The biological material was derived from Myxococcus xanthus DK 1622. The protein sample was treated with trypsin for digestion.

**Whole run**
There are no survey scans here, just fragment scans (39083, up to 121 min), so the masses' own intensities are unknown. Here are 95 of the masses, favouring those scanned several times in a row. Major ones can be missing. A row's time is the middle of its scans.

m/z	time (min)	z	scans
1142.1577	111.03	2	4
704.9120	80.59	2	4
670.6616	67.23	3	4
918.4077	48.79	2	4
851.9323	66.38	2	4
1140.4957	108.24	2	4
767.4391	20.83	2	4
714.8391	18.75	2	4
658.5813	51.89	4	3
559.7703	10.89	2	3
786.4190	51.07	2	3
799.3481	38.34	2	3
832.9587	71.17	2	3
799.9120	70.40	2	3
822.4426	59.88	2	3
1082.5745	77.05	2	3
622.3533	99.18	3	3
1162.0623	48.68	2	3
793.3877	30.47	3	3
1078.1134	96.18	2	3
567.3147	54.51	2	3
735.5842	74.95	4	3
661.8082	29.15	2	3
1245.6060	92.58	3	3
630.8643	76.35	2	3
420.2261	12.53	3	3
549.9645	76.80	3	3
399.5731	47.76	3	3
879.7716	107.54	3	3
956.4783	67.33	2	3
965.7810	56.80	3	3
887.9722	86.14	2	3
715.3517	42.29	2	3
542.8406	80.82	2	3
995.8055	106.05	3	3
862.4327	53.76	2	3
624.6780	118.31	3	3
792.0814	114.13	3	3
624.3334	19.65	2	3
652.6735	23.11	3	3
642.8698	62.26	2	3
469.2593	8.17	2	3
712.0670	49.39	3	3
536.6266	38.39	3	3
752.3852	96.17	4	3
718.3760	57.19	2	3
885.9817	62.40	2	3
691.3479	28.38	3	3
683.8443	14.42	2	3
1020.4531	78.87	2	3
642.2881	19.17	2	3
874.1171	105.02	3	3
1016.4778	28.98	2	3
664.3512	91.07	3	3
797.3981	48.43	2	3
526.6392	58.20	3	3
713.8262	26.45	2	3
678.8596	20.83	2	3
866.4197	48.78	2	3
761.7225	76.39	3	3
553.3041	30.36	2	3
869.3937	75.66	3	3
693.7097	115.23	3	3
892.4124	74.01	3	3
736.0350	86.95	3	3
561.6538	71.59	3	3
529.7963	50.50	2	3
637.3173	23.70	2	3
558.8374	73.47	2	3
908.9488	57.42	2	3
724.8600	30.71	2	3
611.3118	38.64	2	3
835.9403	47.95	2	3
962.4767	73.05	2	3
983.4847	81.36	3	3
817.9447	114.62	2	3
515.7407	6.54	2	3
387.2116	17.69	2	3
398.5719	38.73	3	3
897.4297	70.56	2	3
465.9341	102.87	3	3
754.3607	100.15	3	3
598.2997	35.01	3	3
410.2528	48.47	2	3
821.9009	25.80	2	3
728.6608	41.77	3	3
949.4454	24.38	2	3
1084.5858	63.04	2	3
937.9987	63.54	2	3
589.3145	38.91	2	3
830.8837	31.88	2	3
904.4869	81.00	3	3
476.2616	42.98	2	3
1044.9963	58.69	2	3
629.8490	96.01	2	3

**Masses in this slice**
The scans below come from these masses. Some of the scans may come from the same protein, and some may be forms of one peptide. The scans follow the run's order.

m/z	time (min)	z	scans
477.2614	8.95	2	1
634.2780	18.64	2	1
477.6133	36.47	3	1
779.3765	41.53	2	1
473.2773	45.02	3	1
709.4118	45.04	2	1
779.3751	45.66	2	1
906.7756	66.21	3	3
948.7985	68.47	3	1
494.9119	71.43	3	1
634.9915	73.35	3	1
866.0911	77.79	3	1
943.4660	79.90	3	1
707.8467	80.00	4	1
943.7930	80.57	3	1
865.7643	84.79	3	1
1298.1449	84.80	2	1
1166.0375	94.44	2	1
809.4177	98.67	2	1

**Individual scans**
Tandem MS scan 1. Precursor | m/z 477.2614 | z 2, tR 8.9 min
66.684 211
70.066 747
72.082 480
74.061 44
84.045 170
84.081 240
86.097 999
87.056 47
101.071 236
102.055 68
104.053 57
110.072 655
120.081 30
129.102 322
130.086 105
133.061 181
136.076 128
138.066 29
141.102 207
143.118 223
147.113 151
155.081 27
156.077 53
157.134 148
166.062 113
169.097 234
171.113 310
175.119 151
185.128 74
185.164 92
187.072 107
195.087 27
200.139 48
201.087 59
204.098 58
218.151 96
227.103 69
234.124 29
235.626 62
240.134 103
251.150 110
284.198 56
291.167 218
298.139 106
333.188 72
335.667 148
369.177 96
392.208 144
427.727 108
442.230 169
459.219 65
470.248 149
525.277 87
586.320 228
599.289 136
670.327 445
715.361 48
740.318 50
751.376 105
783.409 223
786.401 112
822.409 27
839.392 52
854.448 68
Fragment ions:
  86.10 Imm-L/I
  110.07 Imm-H
  72.08 Imm-V
  670.33 y6
  171.11 b2
  143.12 a2
  783.41 y7
  84.05 Imm-E-H2O
  175.12 y1
  470.25 y4
  157.13 AI-CO internal
  335.67 y6(2+)
  392.21 y7(2+)
  599.29 y5
  427.73 y8(2+)
  185.13 AI internal
  333.19 y3
  102.06 Imm-E
  854.45 y8
  235.63 y4(2+)
  201.09 AE internal
  284.20 b3
Proposed sequence: VAIAEHSAR
Confidence: 99%
Alternative assignments: -
Protein: Aminotransferase, classes I and II (MXAN_3751, Q1D5Z0)
Further peaks fit a co-eluting peptide: APAEPAAEAK, charge 2, m/z 477.75; its peaks: y1 147.11, b2 169.10, y2 218.15, b3 240.13, b4 369.18, y6 586.32, y7 715.36, y8 786.40

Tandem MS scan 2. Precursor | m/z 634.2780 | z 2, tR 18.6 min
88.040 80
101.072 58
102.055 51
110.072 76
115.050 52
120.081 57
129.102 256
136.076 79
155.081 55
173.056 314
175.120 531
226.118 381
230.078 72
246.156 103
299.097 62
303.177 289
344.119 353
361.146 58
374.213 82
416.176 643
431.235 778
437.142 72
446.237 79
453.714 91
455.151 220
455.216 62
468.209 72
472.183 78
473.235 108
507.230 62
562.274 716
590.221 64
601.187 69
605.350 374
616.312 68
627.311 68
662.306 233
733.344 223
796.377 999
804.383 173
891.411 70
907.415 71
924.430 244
Fragment ions:
  796.38 y8
  431.24 y5
  562.27 y6
  175.12 y1
  344.12 b4
  173.06 b2
  303.18 y3
  924.43 y9
  455.15 b5-NH3
  246.16 y2
  374.21 y4
  88.04 a1
  136.08 Imm-Y
  472.18 b5
  230.08 b3
  907.42 y9-NH3
  101.07 Imm-Q
  115.05 GG internal
Proposed sequence: DGGNQYAMGAGAR
Confidence: 99%
Alternative assignments: -
Protein: Aminotransferase, classes I and II (MXAN_3751, Q1D5Z0)

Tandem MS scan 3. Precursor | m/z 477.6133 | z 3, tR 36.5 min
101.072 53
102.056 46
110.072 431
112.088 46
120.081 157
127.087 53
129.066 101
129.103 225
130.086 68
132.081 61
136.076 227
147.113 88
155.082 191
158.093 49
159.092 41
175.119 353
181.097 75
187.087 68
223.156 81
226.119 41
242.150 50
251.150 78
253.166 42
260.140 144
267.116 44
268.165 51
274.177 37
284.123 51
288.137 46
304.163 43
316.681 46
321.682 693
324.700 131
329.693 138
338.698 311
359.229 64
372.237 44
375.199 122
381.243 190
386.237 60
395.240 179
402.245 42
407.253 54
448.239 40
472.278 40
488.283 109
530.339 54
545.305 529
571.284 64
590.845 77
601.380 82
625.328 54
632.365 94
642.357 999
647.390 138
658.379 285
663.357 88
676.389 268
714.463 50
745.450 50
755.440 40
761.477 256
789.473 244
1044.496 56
Fragment ions:
  642.36 y6
  321.68 y6(2+)
  545.31 y5
  110.07 Imm-H
  175.12 y1
  338.70 b6(2+)
  658.38 b6-H2O
  676.39 b6
  761.48 a7
  789.47 b7
  155.08 PG internal
  395.24 b7(2+)
  329.69 b6-H2O(2+)
  647.39 y12(2+)
  375.20 y3
  488.28 y4
  223.16 a2
  251.15 b2
  590.85 y11(2+)
  386.24 b7-H2O(2+)
  625.33 y6-NH3
  407.25 b3
  127.09 PG-CO internal
  268.17 LPG internal
  242.15 GLA internal
  158.09 y1-NH3
  112.09 Imm-R-NH3
  102.06 Imm-E
  304.16 y2
  755.44 y7
  472.28 b9(2+)
Proposed sequence: HLRPATLPGLAER
Confidence: 99%
Alternative assignments: -
Protein: Aminotransferase, classes I and II (MXAN_3751, Q1D5Z0)

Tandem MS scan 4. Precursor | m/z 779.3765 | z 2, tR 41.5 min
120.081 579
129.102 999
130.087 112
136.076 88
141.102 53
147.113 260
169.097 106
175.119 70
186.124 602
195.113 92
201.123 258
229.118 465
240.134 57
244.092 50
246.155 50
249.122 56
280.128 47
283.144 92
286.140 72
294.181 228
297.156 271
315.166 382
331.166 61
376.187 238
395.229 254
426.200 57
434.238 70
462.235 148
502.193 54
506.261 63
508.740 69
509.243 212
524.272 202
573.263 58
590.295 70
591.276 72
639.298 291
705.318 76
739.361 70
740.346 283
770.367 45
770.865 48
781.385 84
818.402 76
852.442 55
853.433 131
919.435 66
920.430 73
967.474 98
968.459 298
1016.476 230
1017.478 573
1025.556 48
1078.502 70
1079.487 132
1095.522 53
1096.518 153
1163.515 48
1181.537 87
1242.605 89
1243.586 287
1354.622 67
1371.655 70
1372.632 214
Fragment ions:
  129.10 y1-H2O
  186.12 b2
  1017.48 y9-H2O
  315.17 b3
  1243.59 y11
  297.16 b3-H2O
  147.11 y1
  1372.63 y12
  509.24 y9-H2O(2+)
  130.09 y1-NH3
  169.10 b2-NH3
  1354.62 y12-H2O
  770.87 parent-NH3(2+)
  770.37 parent-H2O(2+)
Proposed sequence: GKEAHARELGC(+57.02)DSK
Confidence: 35%
Alternative assignments: KGEAHARELGC(+57.02)DSK [25%]; another sequence or form [40%]
The peaks leave doubt about the order of one residue pair.
Further peaks fit a co-eluting peptide: GKEFQDITNETFK, charge 2, m/z 778.88; its peaks: y2 294.18, y3 395.23, b4 462.24, y4 524.27, b5 590.30, b6 705.32, y6 739.36, b7 818.40, y7 852.44, y8 967.47, y10 1242.61

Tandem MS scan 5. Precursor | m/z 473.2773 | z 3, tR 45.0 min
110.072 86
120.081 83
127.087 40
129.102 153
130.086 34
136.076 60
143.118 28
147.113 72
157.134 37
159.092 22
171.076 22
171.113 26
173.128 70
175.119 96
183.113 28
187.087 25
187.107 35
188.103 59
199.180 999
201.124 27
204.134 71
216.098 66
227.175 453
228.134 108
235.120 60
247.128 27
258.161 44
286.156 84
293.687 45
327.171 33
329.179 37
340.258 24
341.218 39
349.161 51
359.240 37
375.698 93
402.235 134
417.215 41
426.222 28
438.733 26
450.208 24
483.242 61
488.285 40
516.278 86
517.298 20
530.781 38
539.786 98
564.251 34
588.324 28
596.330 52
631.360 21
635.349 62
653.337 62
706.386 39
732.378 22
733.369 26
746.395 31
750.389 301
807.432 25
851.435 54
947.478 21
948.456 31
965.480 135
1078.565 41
Fragment ions:
  199.18 a2
  227.18 b2
  750.39 y7
  129.10 y1-H2O
  965.48 y9
  402.24 y4
  228.13 LN internal
  539.79 y10(2+)
  375.70 y7(2+)
  516.28 y5
  110.07 Imm-H
  147.11 y1
  204.13 y2
  216.10 NT internal
  653.34 y6
  483.24 y9(2+)
  235.12 PH internal
  188.10 NT-CO internal
  851.44 y8
  596.33 y11(2+)
  349.16 PHN internal
  1078.57 y10
  417.22 y8-H2O(2+)
  341.22 ILN internal
  530.78 y10-H2O(2+)
  329.18 LNT internal
  187.11 y2-NH3
  130.09 y1-NH3
  327.17 y6(2+)
  948.46 y9-NH3
  426.22 y8(2+)
  733.37 y7-NH3
  340.26 b3
  450.21 NTPH internal
  732.38 y7-H2O
Proposed sequence: LLILNTPHNPTGK
Confidence: 99%
Alternative assignments: -
Protein: Aminotransferase, classes I and II (MXAN_3751, Q1D5Z0)

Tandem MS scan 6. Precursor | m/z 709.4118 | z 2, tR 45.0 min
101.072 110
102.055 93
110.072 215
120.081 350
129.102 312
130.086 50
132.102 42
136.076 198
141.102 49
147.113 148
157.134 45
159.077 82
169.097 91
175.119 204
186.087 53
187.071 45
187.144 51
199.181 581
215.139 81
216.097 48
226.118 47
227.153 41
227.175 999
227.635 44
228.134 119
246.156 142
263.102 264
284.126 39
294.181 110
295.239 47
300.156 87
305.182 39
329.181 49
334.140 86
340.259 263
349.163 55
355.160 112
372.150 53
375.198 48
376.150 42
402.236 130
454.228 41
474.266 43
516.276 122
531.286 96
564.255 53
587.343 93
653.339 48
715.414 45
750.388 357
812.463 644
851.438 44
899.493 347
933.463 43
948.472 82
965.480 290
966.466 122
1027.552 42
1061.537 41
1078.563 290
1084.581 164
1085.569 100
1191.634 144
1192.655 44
The same neutral mass as scan 5, in a different charge state and at about the same time. The peaks in common include scan 5's y1, y4, y5, y6, y7, y8, y9 and y10.
Fragment ions:
  227.18 b2
  199.18 a2
  750.39 y7
  129.10 y1-H2O
  965.48 y9
  1078.56 y10
  340.26 b3
  110.07 Imm-H
  147.11 y1
  402.24 y4
  516.28 y5
  228.13 LN internal
  159.08 TG internal
  349.16 PHN internal
  130.09 y1-NH3
  329.18 LNT internal
  216.10 NT internal
  653.34 y6
  851.44 y8
  1061.54 y10-NH3
  305.18 y3
Proposed sequence: LLILNTPHNPTGK
Confidence: 99%
Alternative assignments: -
Protein: Aminotransferase, classes I and II (MXAN_3751, Q1D5Z0)

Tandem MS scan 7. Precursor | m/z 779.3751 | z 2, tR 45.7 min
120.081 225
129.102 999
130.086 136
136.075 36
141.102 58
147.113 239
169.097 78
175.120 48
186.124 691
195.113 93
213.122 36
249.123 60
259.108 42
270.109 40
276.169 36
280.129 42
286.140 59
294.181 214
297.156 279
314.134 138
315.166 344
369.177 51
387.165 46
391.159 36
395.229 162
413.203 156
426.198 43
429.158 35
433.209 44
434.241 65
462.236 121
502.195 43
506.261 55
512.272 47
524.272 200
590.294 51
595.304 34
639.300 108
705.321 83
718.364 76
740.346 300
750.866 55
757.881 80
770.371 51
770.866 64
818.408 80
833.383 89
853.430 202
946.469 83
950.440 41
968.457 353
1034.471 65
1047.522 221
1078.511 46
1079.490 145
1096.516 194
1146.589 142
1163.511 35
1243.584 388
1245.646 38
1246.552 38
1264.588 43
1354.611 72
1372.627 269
Fragment ions:
  129.10 y1-H2O
  186.12 b2
  1243.58 y11
  315.17 b3
  297.16 b3-H2O
  1372.63 y12
  147.11 y1
  130.09 y1-NH3
  169.10 b2-NH3
  1354.61 y12-H2O
  770.87 parent-NH3(2+)
  750.87 y13(2+)
  369.18 b4-NH3
  770.37 parent-H2O(2+)
Proposed sequence: GKEAHARELGC(+57.02)DSK
Confidence: 70%
Alternative assignments: another sequence or form [30%]

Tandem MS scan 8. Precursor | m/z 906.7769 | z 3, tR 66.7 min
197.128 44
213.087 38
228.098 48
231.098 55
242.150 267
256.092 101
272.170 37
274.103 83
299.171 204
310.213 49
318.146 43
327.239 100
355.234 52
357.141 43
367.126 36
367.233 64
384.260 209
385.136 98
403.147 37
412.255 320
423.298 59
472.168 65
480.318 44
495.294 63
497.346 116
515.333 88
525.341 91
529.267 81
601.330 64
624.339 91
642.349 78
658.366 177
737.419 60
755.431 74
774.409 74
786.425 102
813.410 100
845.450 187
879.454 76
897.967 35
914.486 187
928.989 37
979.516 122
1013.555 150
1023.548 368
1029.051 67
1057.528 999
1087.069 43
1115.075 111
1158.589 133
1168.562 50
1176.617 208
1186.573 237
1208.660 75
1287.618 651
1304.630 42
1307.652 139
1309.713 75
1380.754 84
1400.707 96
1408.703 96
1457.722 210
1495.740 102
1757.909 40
Fragment ions: no assignments
Proposed sequence: unassigned
Some peaks fit a peptide that may have been co-isolated: GPYSTMYVQQPWTVR, charge 2, m/z 906.94; its peaks: b3 318.15, y5 658.37, y6 786.43, y7 914.49, y8 1013.56, y9 1176.62, y10 1307.65, y11 1408.70, y12 1495.74

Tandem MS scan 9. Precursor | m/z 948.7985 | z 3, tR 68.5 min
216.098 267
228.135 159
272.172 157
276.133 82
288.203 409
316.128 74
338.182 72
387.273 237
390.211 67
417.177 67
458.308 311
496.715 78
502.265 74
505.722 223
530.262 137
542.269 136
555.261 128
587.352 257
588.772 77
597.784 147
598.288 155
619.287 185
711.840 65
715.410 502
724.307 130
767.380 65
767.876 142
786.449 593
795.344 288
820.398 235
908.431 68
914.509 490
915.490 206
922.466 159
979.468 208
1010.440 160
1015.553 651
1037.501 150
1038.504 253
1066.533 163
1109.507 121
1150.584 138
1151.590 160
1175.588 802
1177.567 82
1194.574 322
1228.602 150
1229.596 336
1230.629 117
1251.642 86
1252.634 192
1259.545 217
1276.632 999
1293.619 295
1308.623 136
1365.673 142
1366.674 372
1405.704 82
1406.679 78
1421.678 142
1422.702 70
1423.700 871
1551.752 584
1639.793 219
Fragment ions:
  1276.63 y11
  1423.70 y12
  1175.59 y10
  1015.55 y9
  786.45 y7
  1551.75 y13
  715.41 y6
  914.51 y8
  288.20 y2
  1194.57 b11
  458.31 y4
  1293.62 b12
  795.34 b7
  216.10 SQ internal
  587.35 y5
  387.27 y3
  979.47 b9
  228.14 NL internal
  598.29 b11(2+) iso1
  597.78 b11(2+)
  1421.68 b13
  767.88 y13-NH3(2+)
  724.31 PDM(+15.99)HNL internal
  276.13 QF internal
  1405.70 y12-H2O
  1406.68 y12-NH3
  588.77 b11-H2O(2+)
  1422.70 parent(2+)
  908.43 b8
  767.38 y13-H2O(2+)
Proposed sequence: LAPDM(+15.99)HNLASQVQFTC(+57.02)TQAQEAVLR
Confidence: 99%
Alternative assignments: -
Protein: DUF1993 domain-containing protein (MXAN_2164, Q1DAD6)

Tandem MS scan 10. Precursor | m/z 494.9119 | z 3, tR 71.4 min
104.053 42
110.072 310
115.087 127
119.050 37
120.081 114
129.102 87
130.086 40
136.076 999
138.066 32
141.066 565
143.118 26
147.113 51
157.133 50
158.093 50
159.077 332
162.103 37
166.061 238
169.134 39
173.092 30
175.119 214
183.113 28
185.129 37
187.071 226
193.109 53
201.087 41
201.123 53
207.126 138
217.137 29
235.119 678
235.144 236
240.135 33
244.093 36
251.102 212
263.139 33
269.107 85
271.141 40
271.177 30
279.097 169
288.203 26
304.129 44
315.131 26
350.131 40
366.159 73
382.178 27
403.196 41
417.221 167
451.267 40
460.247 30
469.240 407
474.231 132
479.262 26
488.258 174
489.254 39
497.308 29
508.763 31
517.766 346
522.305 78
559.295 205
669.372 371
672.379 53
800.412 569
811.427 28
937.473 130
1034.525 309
Fragment ions:
  136.08 Imm-Y
  235.12 PH internal
  800.41 y6
  469.24 y7(2+)
  669.37 y5
  517.77 y8(2+)
  159.08 a2
  110.07 Imm-H
  1034.53 y8
  235.14 YV-CO internal
  187.07 b2
  175.12 y1
  251.10 DY-CO internal
  279.10 DY internal
  207.13 PH-CO internal
  937.47 y7
  120.08 Imm-F
  269.11 HM internal
  522.31 y4
  366.16 PHM internal
  158.09 y1-NH3
  104.05 Imm-M
  350.13 b3
  451.27 y3
  263.14 YV internal
  271.18 y2-NH3
  382.18 FAY internal
  288.20 y2
Proposed sequence: ADYVPHMFAYLR
Confidence: 99%
Alternative assignments: -
Protein: DUF1993 domain-containing protein (MXAN_2164, Q1DAD6)
Further peaks fit a co-eluting peptide: VGNLLDQALAAGANR, charge 3, m/z 494.94; its peaks: b3 271.14, y4 417.22, y5 488.26, b5 497.31, y6 559.30, y7 672.38, b8 811.43

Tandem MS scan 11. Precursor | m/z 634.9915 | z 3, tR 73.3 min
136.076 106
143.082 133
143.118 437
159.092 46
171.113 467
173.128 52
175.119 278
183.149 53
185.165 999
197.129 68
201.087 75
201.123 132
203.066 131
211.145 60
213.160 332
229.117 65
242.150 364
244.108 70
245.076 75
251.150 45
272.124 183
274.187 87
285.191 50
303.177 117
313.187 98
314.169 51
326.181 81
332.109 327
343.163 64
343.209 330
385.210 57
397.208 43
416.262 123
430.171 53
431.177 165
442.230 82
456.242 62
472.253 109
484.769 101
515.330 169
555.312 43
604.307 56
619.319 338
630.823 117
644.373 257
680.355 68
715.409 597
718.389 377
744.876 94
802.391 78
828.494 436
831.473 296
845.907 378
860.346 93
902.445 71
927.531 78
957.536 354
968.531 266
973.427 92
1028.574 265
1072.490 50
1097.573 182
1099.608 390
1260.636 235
Fragment ions:
  185.17 a2
  845.91 y14(2+)
  718.39 y6
  619.32 y5
  213.16 b2
  343.21 y3
  332.11 SDE internal
  831.47 y7
  175.12 y1
  968.53 y8
  1260.64 y10
  1097.57 y9
  431.18 SDEV internal
  201.12 LS internal
  203.07 SD internal
  630.82 y10(2+)
  472.25 y4
  136.08 Imm-Y
  484.77 y8(2+)
  744.88 y12(2+)
  326.18 y3-NH3
  802.39 y13(2+)
  245.08 DE internal
  902.45 y15(2+)
  680.36 y11(2+)
  229.12 EV internal
  430.17 YEH internal
  173.13 LS-CO internal
  1072.49 b9
  251.15 HL internal
  397.21 b4-H2O
Proposed sequence: VLSDEVYEHLVFEPAR
Confidence: 50%
Alternative assignments: VLSDEVYEHIVFEPAR [50%]
I/L variants: identical fragment masses.
Protein: Aminotransferase, classes I and II (MXAN_3751, Q1D5Z0)

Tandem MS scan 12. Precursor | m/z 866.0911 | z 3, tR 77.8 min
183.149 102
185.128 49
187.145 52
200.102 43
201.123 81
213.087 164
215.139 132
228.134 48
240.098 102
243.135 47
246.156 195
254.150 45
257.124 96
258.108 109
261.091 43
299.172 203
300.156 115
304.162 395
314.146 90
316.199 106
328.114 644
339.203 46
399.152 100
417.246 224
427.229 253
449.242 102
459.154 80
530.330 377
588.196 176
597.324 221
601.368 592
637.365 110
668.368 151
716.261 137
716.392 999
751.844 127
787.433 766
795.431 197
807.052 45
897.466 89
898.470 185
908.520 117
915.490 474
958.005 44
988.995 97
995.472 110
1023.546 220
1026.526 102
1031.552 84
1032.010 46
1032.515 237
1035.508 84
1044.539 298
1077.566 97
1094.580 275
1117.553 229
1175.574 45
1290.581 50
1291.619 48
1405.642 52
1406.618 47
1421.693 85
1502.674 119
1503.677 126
Fragment ions:
  716.39 y6
  787.43 y7
  328.11 PDD internal
  601.37 y5
  915.49 y8
  304.16 y2
  530.33 y4
  1044.54 y9
  1094.58 b11
  427.23 b4
  417.25 y3
  597.32 PLSALD internal
  1023.55 b10
  299.17 b3
  795.43 b8
  898.47 y8-NH3
  588.20 PDDME internal
  213.09 PD internal
  716.26 PDDMEQ internal
  215.14 IE-CO internal
  751.84 y13(2+)
  1503.68 y13 iso1
  1502.67 y13
  908.52 b9
  300.16 ALD internal
  637.37 b6
  258.11 EQ internal
  240.10 EQ-H2O internal
  449.24 y8-H2O(2+)
  1026.53 y9-H2O
  399.15 DAPD internal
  1077.57 b11-NH3
  257.12 QQ internal
  314.15 GQQ internal
  1421.69 b14
  201.12 LS internal
  459.15 PDDM internal
  1405.64 y12
  185.13 AL internal
  243.14 IE internal
  339.20 QPL internal
  1175.57 y10
  261.09 ME internal
  200.10 QA internal
Proposed sequence: LGQQPLSALDAPDDMEQAN(+0.98)ALIER
Confidence: 99%
Alternative assignments: -
Protein: DUF1993 domain-containing protein (MXAN_2164, Q1DAD6)

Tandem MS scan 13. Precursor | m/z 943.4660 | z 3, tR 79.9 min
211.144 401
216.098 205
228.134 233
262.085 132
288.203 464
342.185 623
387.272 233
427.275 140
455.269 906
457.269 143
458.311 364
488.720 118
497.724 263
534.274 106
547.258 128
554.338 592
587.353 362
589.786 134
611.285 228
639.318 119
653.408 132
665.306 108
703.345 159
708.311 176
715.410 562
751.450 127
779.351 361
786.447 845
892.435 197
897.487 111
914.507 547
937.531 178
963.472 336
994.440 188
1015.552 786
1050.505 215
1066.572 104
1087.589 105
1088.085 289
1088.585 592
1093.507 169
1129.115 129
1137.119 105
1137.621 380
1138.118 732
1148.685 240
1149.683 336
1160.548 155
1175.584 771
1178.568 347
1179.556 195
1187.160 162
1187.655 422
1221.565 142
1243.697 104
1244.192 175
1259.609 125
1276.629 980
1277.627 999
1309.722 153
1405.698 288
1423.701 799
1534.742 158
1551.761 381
Against scan 9, this peptide measures about 16.00 Da lighter. Recurring here: that scan's y6, y7, y8, y9, y10, y11, y12 and y13. Moved by the same mass, divided by the ion's charge: scan 9's b7 to 779.35, b8 to 892.44, b9 to 963.47, b11 to 1178.57, b11(2+) to 589.79.
Fragment ions:
  1277.63 b12
  1276.63 y11
  786.45 y7
  1423.70 y12
  1015.55 y9
  1175.58 y10
  715.41 y6
  914.51 y8
  288.20 y2
  1551.76 y13
  458.31 y4
  587.35 y5
  779.35 b7
  1178.57 b11
  963.47 b9
  1405.70 b13
  387.27 y3
  228.13 NL internal
  1050.51 b10
  216.10 SQ internal
  892.44 b8
  708.31 PDMHNL internal
  703.35 b13(2+)
  1534.74 b14-H2O
  1160.55 b11-H2O
  1221.57 b22(2+)
  589.79 b11(2+)
  262.09 TC(+57.02) internal
  639.32 b12(2+)
  897.49 y8-NH3
  665.31 b6
Proposed sequence: LAPDMHNLASQVQFTC(+57.02)TQAQEAVLR
Confidence: 98%
Alternative assignments: -
Protein: DUF1993 domain-containing protein (MXAN_2164, Q1DAD6)

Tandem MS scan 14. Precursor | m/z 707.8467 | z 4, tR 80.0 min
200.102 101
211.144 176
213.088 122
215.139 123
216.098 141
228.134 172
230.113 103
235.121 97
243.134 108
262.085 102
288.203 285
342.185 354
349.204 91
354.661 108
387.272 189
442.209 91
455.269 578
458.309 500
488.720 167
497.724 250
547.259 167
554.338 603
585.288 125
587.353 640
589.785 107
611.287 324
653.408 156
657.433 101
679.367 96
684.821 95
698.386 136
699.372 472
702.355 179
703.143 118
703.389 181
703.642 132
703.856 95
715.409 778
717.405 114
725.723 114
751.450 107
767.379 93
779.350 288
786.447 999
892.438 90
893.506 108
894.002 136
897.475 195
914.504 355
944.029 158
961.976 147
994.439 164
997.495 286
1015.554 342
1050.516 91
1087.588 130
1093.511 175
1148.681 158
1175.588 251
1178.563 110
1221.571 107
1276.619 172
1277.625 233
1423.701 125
Same neutral mass as scan 13, in a different charge state and at about the same time. The peaks in common include scan 13's y5, y6, y7, y8, y9, y10, y11 and y12.
Fragment ions:
  786.45 y7
  715.41 y6
  587.35 y5
  458.31 y4
  914.50 y8
  1015.55 y9
  779.35 b7
  288.20 y2
  1175.59 y10
  1277.63 b12
  897.48 y8-NH3
  387.27 y3
  228.13 NL internal
  1276.62 y11
  216.10 SQ internal
  698.39 y6-NH3
  1423.70 y12
  213.09 PD internal
  1178.56 b11
  1221.57 b22(2+)
  589.79 b11(2+)
  230.11 TQ internal
  262.09 TC(+57.02) internal
  200.10 QA internal
  767.38 y13-H2O(2+)
  1050.52 b10
  349.20 y6-H2O(2+)
  892.44 b8
Proposed sequence: LAPDMHNLASQVQFTC(+57.02)TQAQEAVLR
Confidence: 90%
Alternative assignments: -
Protein: DUF1993 domain-containing protein (MXAN_2164, Q1DAD6)

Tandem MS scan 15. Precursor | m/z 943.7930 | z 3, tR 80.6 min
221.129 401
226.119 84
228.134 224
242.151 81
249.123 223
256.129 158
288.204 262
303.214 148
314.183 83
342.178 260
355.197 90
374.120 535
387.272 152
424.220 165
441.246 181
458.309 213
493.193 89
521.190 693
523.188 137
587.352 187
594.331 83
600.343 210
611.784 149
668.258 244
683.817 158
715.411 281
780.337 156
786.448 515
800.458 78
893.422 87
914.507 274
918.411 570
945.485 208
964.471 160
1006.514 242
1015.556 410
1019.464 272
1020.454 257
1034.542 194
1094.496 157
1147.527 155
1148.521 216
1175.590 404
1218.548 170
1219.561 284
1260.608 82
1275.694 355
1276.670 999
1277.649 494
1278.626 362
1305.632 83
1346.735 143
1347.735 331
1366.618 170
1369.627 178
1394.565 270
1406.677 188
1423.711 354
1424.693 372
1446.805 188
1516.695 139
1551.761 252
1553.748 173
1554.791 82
Against scan 13, this peptide measures about 0.98 Da heavier. Recurring here: that scan's y5, y6, y7, y8, y9, y10, y12 and y13. Moved by the same mass: scan 13's b7 to 780.34, b8 to 893.42, b12 to 1278.63, b13 to 1406.68.
Fragment ions:
  786.45 y7
  1015.56 y9
  1175.59 y10
  1278.63 b12
  1423.71 y12
  715.41 y6
  914.51 y8
  288.20 y2
  1551.76 y13
  458.31 y4
  1406.68 b13
  587.35 y5
  1553.75 b14
  780.34 b7
  387.27 y3
  893.42 b8
  1260.61 b12-H2O
Proposed sequence: LAPDMHN(+0.98)LASQVQFTC(+57.02)TQAQEAVLR
Confidence: 90%
Alternative assignments: -
Protein: DUF1993 domain-containing protein (MXAN_2164, Q1DAD6)

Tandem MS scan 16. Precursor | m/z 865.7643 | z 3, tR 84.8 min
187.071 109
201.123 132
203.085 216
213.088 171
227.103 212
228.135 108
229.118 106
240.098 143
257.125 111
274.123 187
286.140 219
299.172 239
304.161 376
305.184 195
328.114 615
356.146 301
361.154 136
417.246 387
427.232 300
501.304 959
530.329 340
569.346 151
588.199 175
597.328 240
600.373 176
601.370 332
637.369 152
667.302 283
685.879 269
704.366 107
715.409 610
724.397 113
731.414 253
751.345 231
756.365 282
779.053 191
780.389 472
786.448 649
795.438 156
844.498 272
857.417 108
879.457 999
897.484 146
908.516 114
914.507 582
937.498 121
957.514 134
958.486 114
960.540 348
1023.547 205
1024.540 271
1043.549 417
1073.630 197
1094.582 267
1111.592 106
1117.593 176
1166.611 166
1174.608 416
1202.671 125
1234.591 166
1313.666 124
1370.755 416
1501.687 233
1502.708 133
Relative to scan 12, the neutral mass is about 0.98 Da lighter. Recurring here: that scan's b8, b9, b10, b11, y2, y3, y4 and y5. Shifted by that mass: scan 12's y6 to 715.41, y7 to 786.45, y8 to 914.51, y9 to 1043.55, y13 to 1501.69.
Fragment ions:
  786.45 y7
  328.11 PDD internal
  715.41 y6
  914.51 y8
  1043.55 y9
  417.25 y3
  304.16 y2
  530.33 y4
  601.37 y5
  427.23 b4
  1094.58 b11
  597.33 PLSALD internal
  299.17 b3
  1501.69 y13
  751.35 y13(2+)
  1023.55 b10
  588.20 PDDME internal
  795.44 b8
  637.37 b6
  897.48 y8-NH3
  908.52 b9
  724.40 b7
  257.13 ANA internal
Proposed sequence: LGQQPLSALDAPDDMEQANALIER
Confidence: 99%
Alternative assignments: -
Protein: DUF1993 domain-containing protein (MXAN_2164, Q1DAD6)

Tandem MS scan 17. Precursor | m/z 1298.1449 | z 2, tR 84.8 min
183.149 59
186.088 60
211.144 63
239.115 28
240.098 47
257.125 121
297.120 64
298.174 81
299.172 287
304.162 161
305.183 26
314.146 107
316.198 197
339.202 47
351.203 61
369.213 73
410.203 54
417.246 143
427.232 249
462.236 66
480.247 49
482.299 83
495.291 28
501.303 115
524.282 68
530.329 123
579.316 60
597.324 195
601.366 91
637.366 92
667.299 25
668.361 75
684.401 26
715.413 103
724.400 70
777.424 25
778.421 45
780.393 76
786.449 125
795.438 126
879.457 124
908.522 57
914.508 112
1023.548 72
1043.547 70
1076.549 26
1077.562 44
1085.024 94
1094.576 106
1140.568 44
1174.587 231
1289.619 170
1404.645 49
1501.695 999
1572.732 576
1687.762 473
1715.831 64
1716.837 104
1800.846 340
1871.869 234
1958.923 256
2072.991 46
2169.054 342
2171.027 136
The same neutral mass as scan 16, at another charge and at about the same time. Shared peaks include that scan's y3, y4, y5, y6, y7, y8, y9 and y13.
Fragment ions:
  1501.70 y13
  1572.73 y14
  1687.76 y15
  2169.05 y20
  1800.85 y16
  299.17 b3
  1958.92 y18
  427.23 b4
  1871.87 y17
  1174.59 y10
  597.32 PLSALD internal
  1289.62 y11
  304.16 y2
  417.25 y3
  795.44 b8
  786.45 y7
  530.33 y4
  257.13 QQ internal
  914.51 y8
  314.15 GQQ internal
  1094.58 b11
  715.41 y6
  1085.02 y20(2+)
  637.37 b6
  601.37 y5
  482.30 PLSAL internal
  298.17 PLS internal
  369.21 PLSA internal
  1023.55 b10
  724.40 b7
  1043.55 y9
  524.28 b5
  211.14 PL internal
  186.09 GQ internal
  183.15 PL-CO internal
  908.52 b9
  410.20 b4-NH3
  1404.65 y12
  339.20 QPL internal
  1077.56 b11-NH3
  777.42 b8-H2O
Proposed sequence: LGQQPLSALDAPDDMEQANALIER
Confidence: 99%
Alternative assignments: -
Protein: DUF1993 domain-containing protein (MXAN_2164, Q1DAD6)

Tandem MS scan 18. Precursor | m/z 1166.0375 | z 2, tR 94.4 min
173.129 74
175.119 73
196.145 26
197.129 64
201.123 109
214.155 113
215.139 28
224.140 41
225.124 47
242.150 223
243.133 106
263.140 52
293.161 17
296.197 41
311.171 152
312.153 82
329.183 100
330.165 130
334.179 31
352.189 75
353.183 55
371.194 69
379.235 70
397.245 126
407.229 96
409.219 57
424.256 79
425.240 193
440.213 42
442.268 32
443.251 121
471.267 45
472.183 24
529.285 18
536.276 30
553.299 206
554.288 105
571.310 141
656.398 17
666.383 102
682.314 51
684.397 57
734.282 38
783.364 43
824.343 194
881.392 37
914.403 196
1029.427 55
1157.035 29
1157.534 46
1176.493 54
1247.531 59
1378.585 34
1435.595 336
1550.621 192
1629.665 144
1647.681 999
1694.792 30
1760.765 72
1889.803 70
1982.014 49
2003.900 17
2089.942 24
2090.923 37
Fragment ions:
  1647.68 y15
  1435.60 y13
  242.15 b2
  553.30 b5-H2O
  914.40 y8
  824.34 y15(2+)
  425.24 b4-NH3
  1550.62 y14
  311.17 b3-H2O
  1629.67 y15-H2O
  571.31 b5
  330.17 SIE internal
  443.25 LSIE internal
  214.16 a2
  201.12 LS internal
  243.13 IE internal
  554.29 b5-NH3
  666.38 b6-H2O
  329.18 b3
  312.15 b3-NH3
  424.26 b4-H2O
  173.13 LS-CO internal
  175.12 y1
  1760.77 y16
  1889.80 y17
  1247.53 y11
  409.22 y3
  684.40 b6
  1029.43 y9
  1176.49 y10
  682.31 y6
  225.12 b2-NH3
  1157.53 parent-NH3(2+)
  783.36 y7
  224.14 b2-H2O
  1378.59 y12
  442.27 b4
  1157.04 parent-H2O(2+)
  215.14 IE-CO internal
  472.18 PN(+0.98)GMA internal
  2089.94 y19
  656.40 a6
Proposed sequence: QLSIELPN(+0.98)GMAFDMTGSEYAR
Confidence: 99%
Alternative assignments: -
Protein: DUF1993 domain-containing protein (MXAN_2164, Q1DAD6)

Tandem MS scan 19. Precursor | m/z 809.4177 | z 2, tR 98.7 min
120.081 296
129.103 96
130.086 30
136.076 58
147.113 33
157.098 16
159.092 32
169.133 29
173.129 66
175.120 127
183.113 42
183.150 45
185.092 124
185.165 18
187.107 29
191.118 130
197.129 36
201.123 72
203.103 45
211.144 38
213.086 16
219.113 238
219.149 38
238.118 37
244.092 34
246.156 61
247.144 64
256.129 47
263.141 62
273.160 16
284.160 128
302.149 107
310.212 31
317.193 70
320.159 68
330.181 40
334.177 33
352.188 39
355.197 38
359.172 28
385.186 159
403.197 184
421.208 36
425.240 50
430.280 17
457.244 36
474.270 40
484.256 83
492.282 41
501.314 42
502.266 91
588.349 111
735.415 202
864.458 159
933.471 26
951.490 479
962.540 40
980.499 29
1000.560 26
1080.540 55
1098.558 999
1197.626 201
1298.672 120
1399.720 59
Fragment ions:
  1098.56 y10
  951.49 y9
  120.08 Imm-F
  219.11 b2
  735.42 y7
  1197.63 y11
  403.20 b4-H2O
  864.46 y8
  191.12 a2
  175.12 y1
  185.09 TT-H2O internal
  1298.67 y12
  588.35 y6
  302.15 b3-H2O
  502.27 b5-H2O
  201.12 TV internal
  317.19 y3
  320.16 b3
  173.13 TV-CO internal
  247.14 VF internal
  246.16 y2
  1399.72 y13
  1080.54 y10-H2O
  203.10 TT internal
  183.11 TV-H2O internal
  501.31 y5
  219.15 VF-CO internal
  421.21 b4
  334.18 VFS internal
  933.47 y9-H2O
  430.28 y4
Proposed sequence: FATTVFSEFSALAAR
Confidence: 99%
Alternative assignments: -
Protein: Aminotransferase, classes I and II (MXAN_3751, Q1D5Z0)

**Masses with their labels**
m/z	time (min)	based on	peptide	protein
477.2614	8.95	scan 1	VAIAEHSAR	Aminotransferase, classes I and II (Q1D5Z0)
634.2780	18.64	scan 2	DGGNQYAMGAGAR	Aminotransferase, classes I and II (Q1D5Z0)
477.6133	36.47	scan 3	HLRPATLPGLAER	Aminotransferase, classes I and II (Q1D5Z0)
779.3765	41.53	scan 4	GKEAHARELGC(+57.02)DSK (only a guess)	-
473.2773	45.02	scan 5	LLILNTPHNPTGK	Aminotransferase, classes I and II (Q1D5Z0)
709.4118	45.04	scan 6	LLILNTPHNPTGK	Aminotransferase, classes I and II (Q1D5Z0)
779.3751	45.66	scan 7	GKEAHARELGC(+57.02)DSK (uncertain)	-
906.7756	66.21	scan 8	not assigned	-
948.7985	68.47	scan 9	LAPDM(+15.99)HNLASQVQFTC(+57.02)TQAQEAVLR	DUF1993 domain-containing protein (Q1DAD6)
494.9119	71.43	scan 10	ADYVPHMFAYLR	DUF1993 domain-containing protein (Q1DAD6)
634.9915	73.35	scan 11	VLSDEVYEHLVFEPAR (I or L uncertain)	Aminotransferase, classes I and II (Q1D5Z0)
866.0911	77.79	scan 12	LGQQPLSALDAPDDMEQAN(+0.98)ALIER	DUF1993 domain-containing protein (Q1DAD6)
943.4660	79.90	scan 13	LAPDMHNLASQVQFTC(+57.02)TQAQEAVLR	DUF1993 domain-containing protein (Q1DAD6)
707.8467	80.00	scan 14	LAPDMHNLASQVQFTC(+57.02)TQAQEAVLR	DUF1993 domain-containing protein (Q1DAD6)
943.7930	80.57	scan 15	LAPDMHN(+0.98)LASQVQFTC(+57.02)TQAQEAVLR	DUF1993 domain-containing protein (Q1DAD6)
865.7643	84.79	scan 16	LGQQPLSALDAPDDMEQANALIER	DUF1993 domain-containing protein (Q1DAD6)
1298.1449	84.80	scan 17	LGQQPLSALDAPDDMEQANALIER	DUF1993 domain-containing protein (Q1DAD6)
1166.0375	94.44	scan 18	QLSIELPN(+0.98)GMAFDMTGSEYAR	DUF1993 domain-containing protein (Q1DAD6)
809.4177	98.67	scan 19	FATTVFSEFSALAAR	Aminotransferase, classes I and II (Q1D5Z0)

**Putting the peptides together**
- Scans 1, 2, 3, 5, 6, 11 and 19: 6 peptides of Aminotransferase, classes I and II (MXAN_3751, Q1D5Z0). These scans cover residues 13-27, 56-68, 72-80, 169-181 and 202-230 of its 396 residues.
- Scans 9, 10, 12, 13, 14, 15, 16, 17 and 18: 4 peptides of DUF1993 domain-containing protein (MXAN_2164, Q1DAD6). These scans cover residues 44-92, 112-132 and 160-171 of its 175 residues.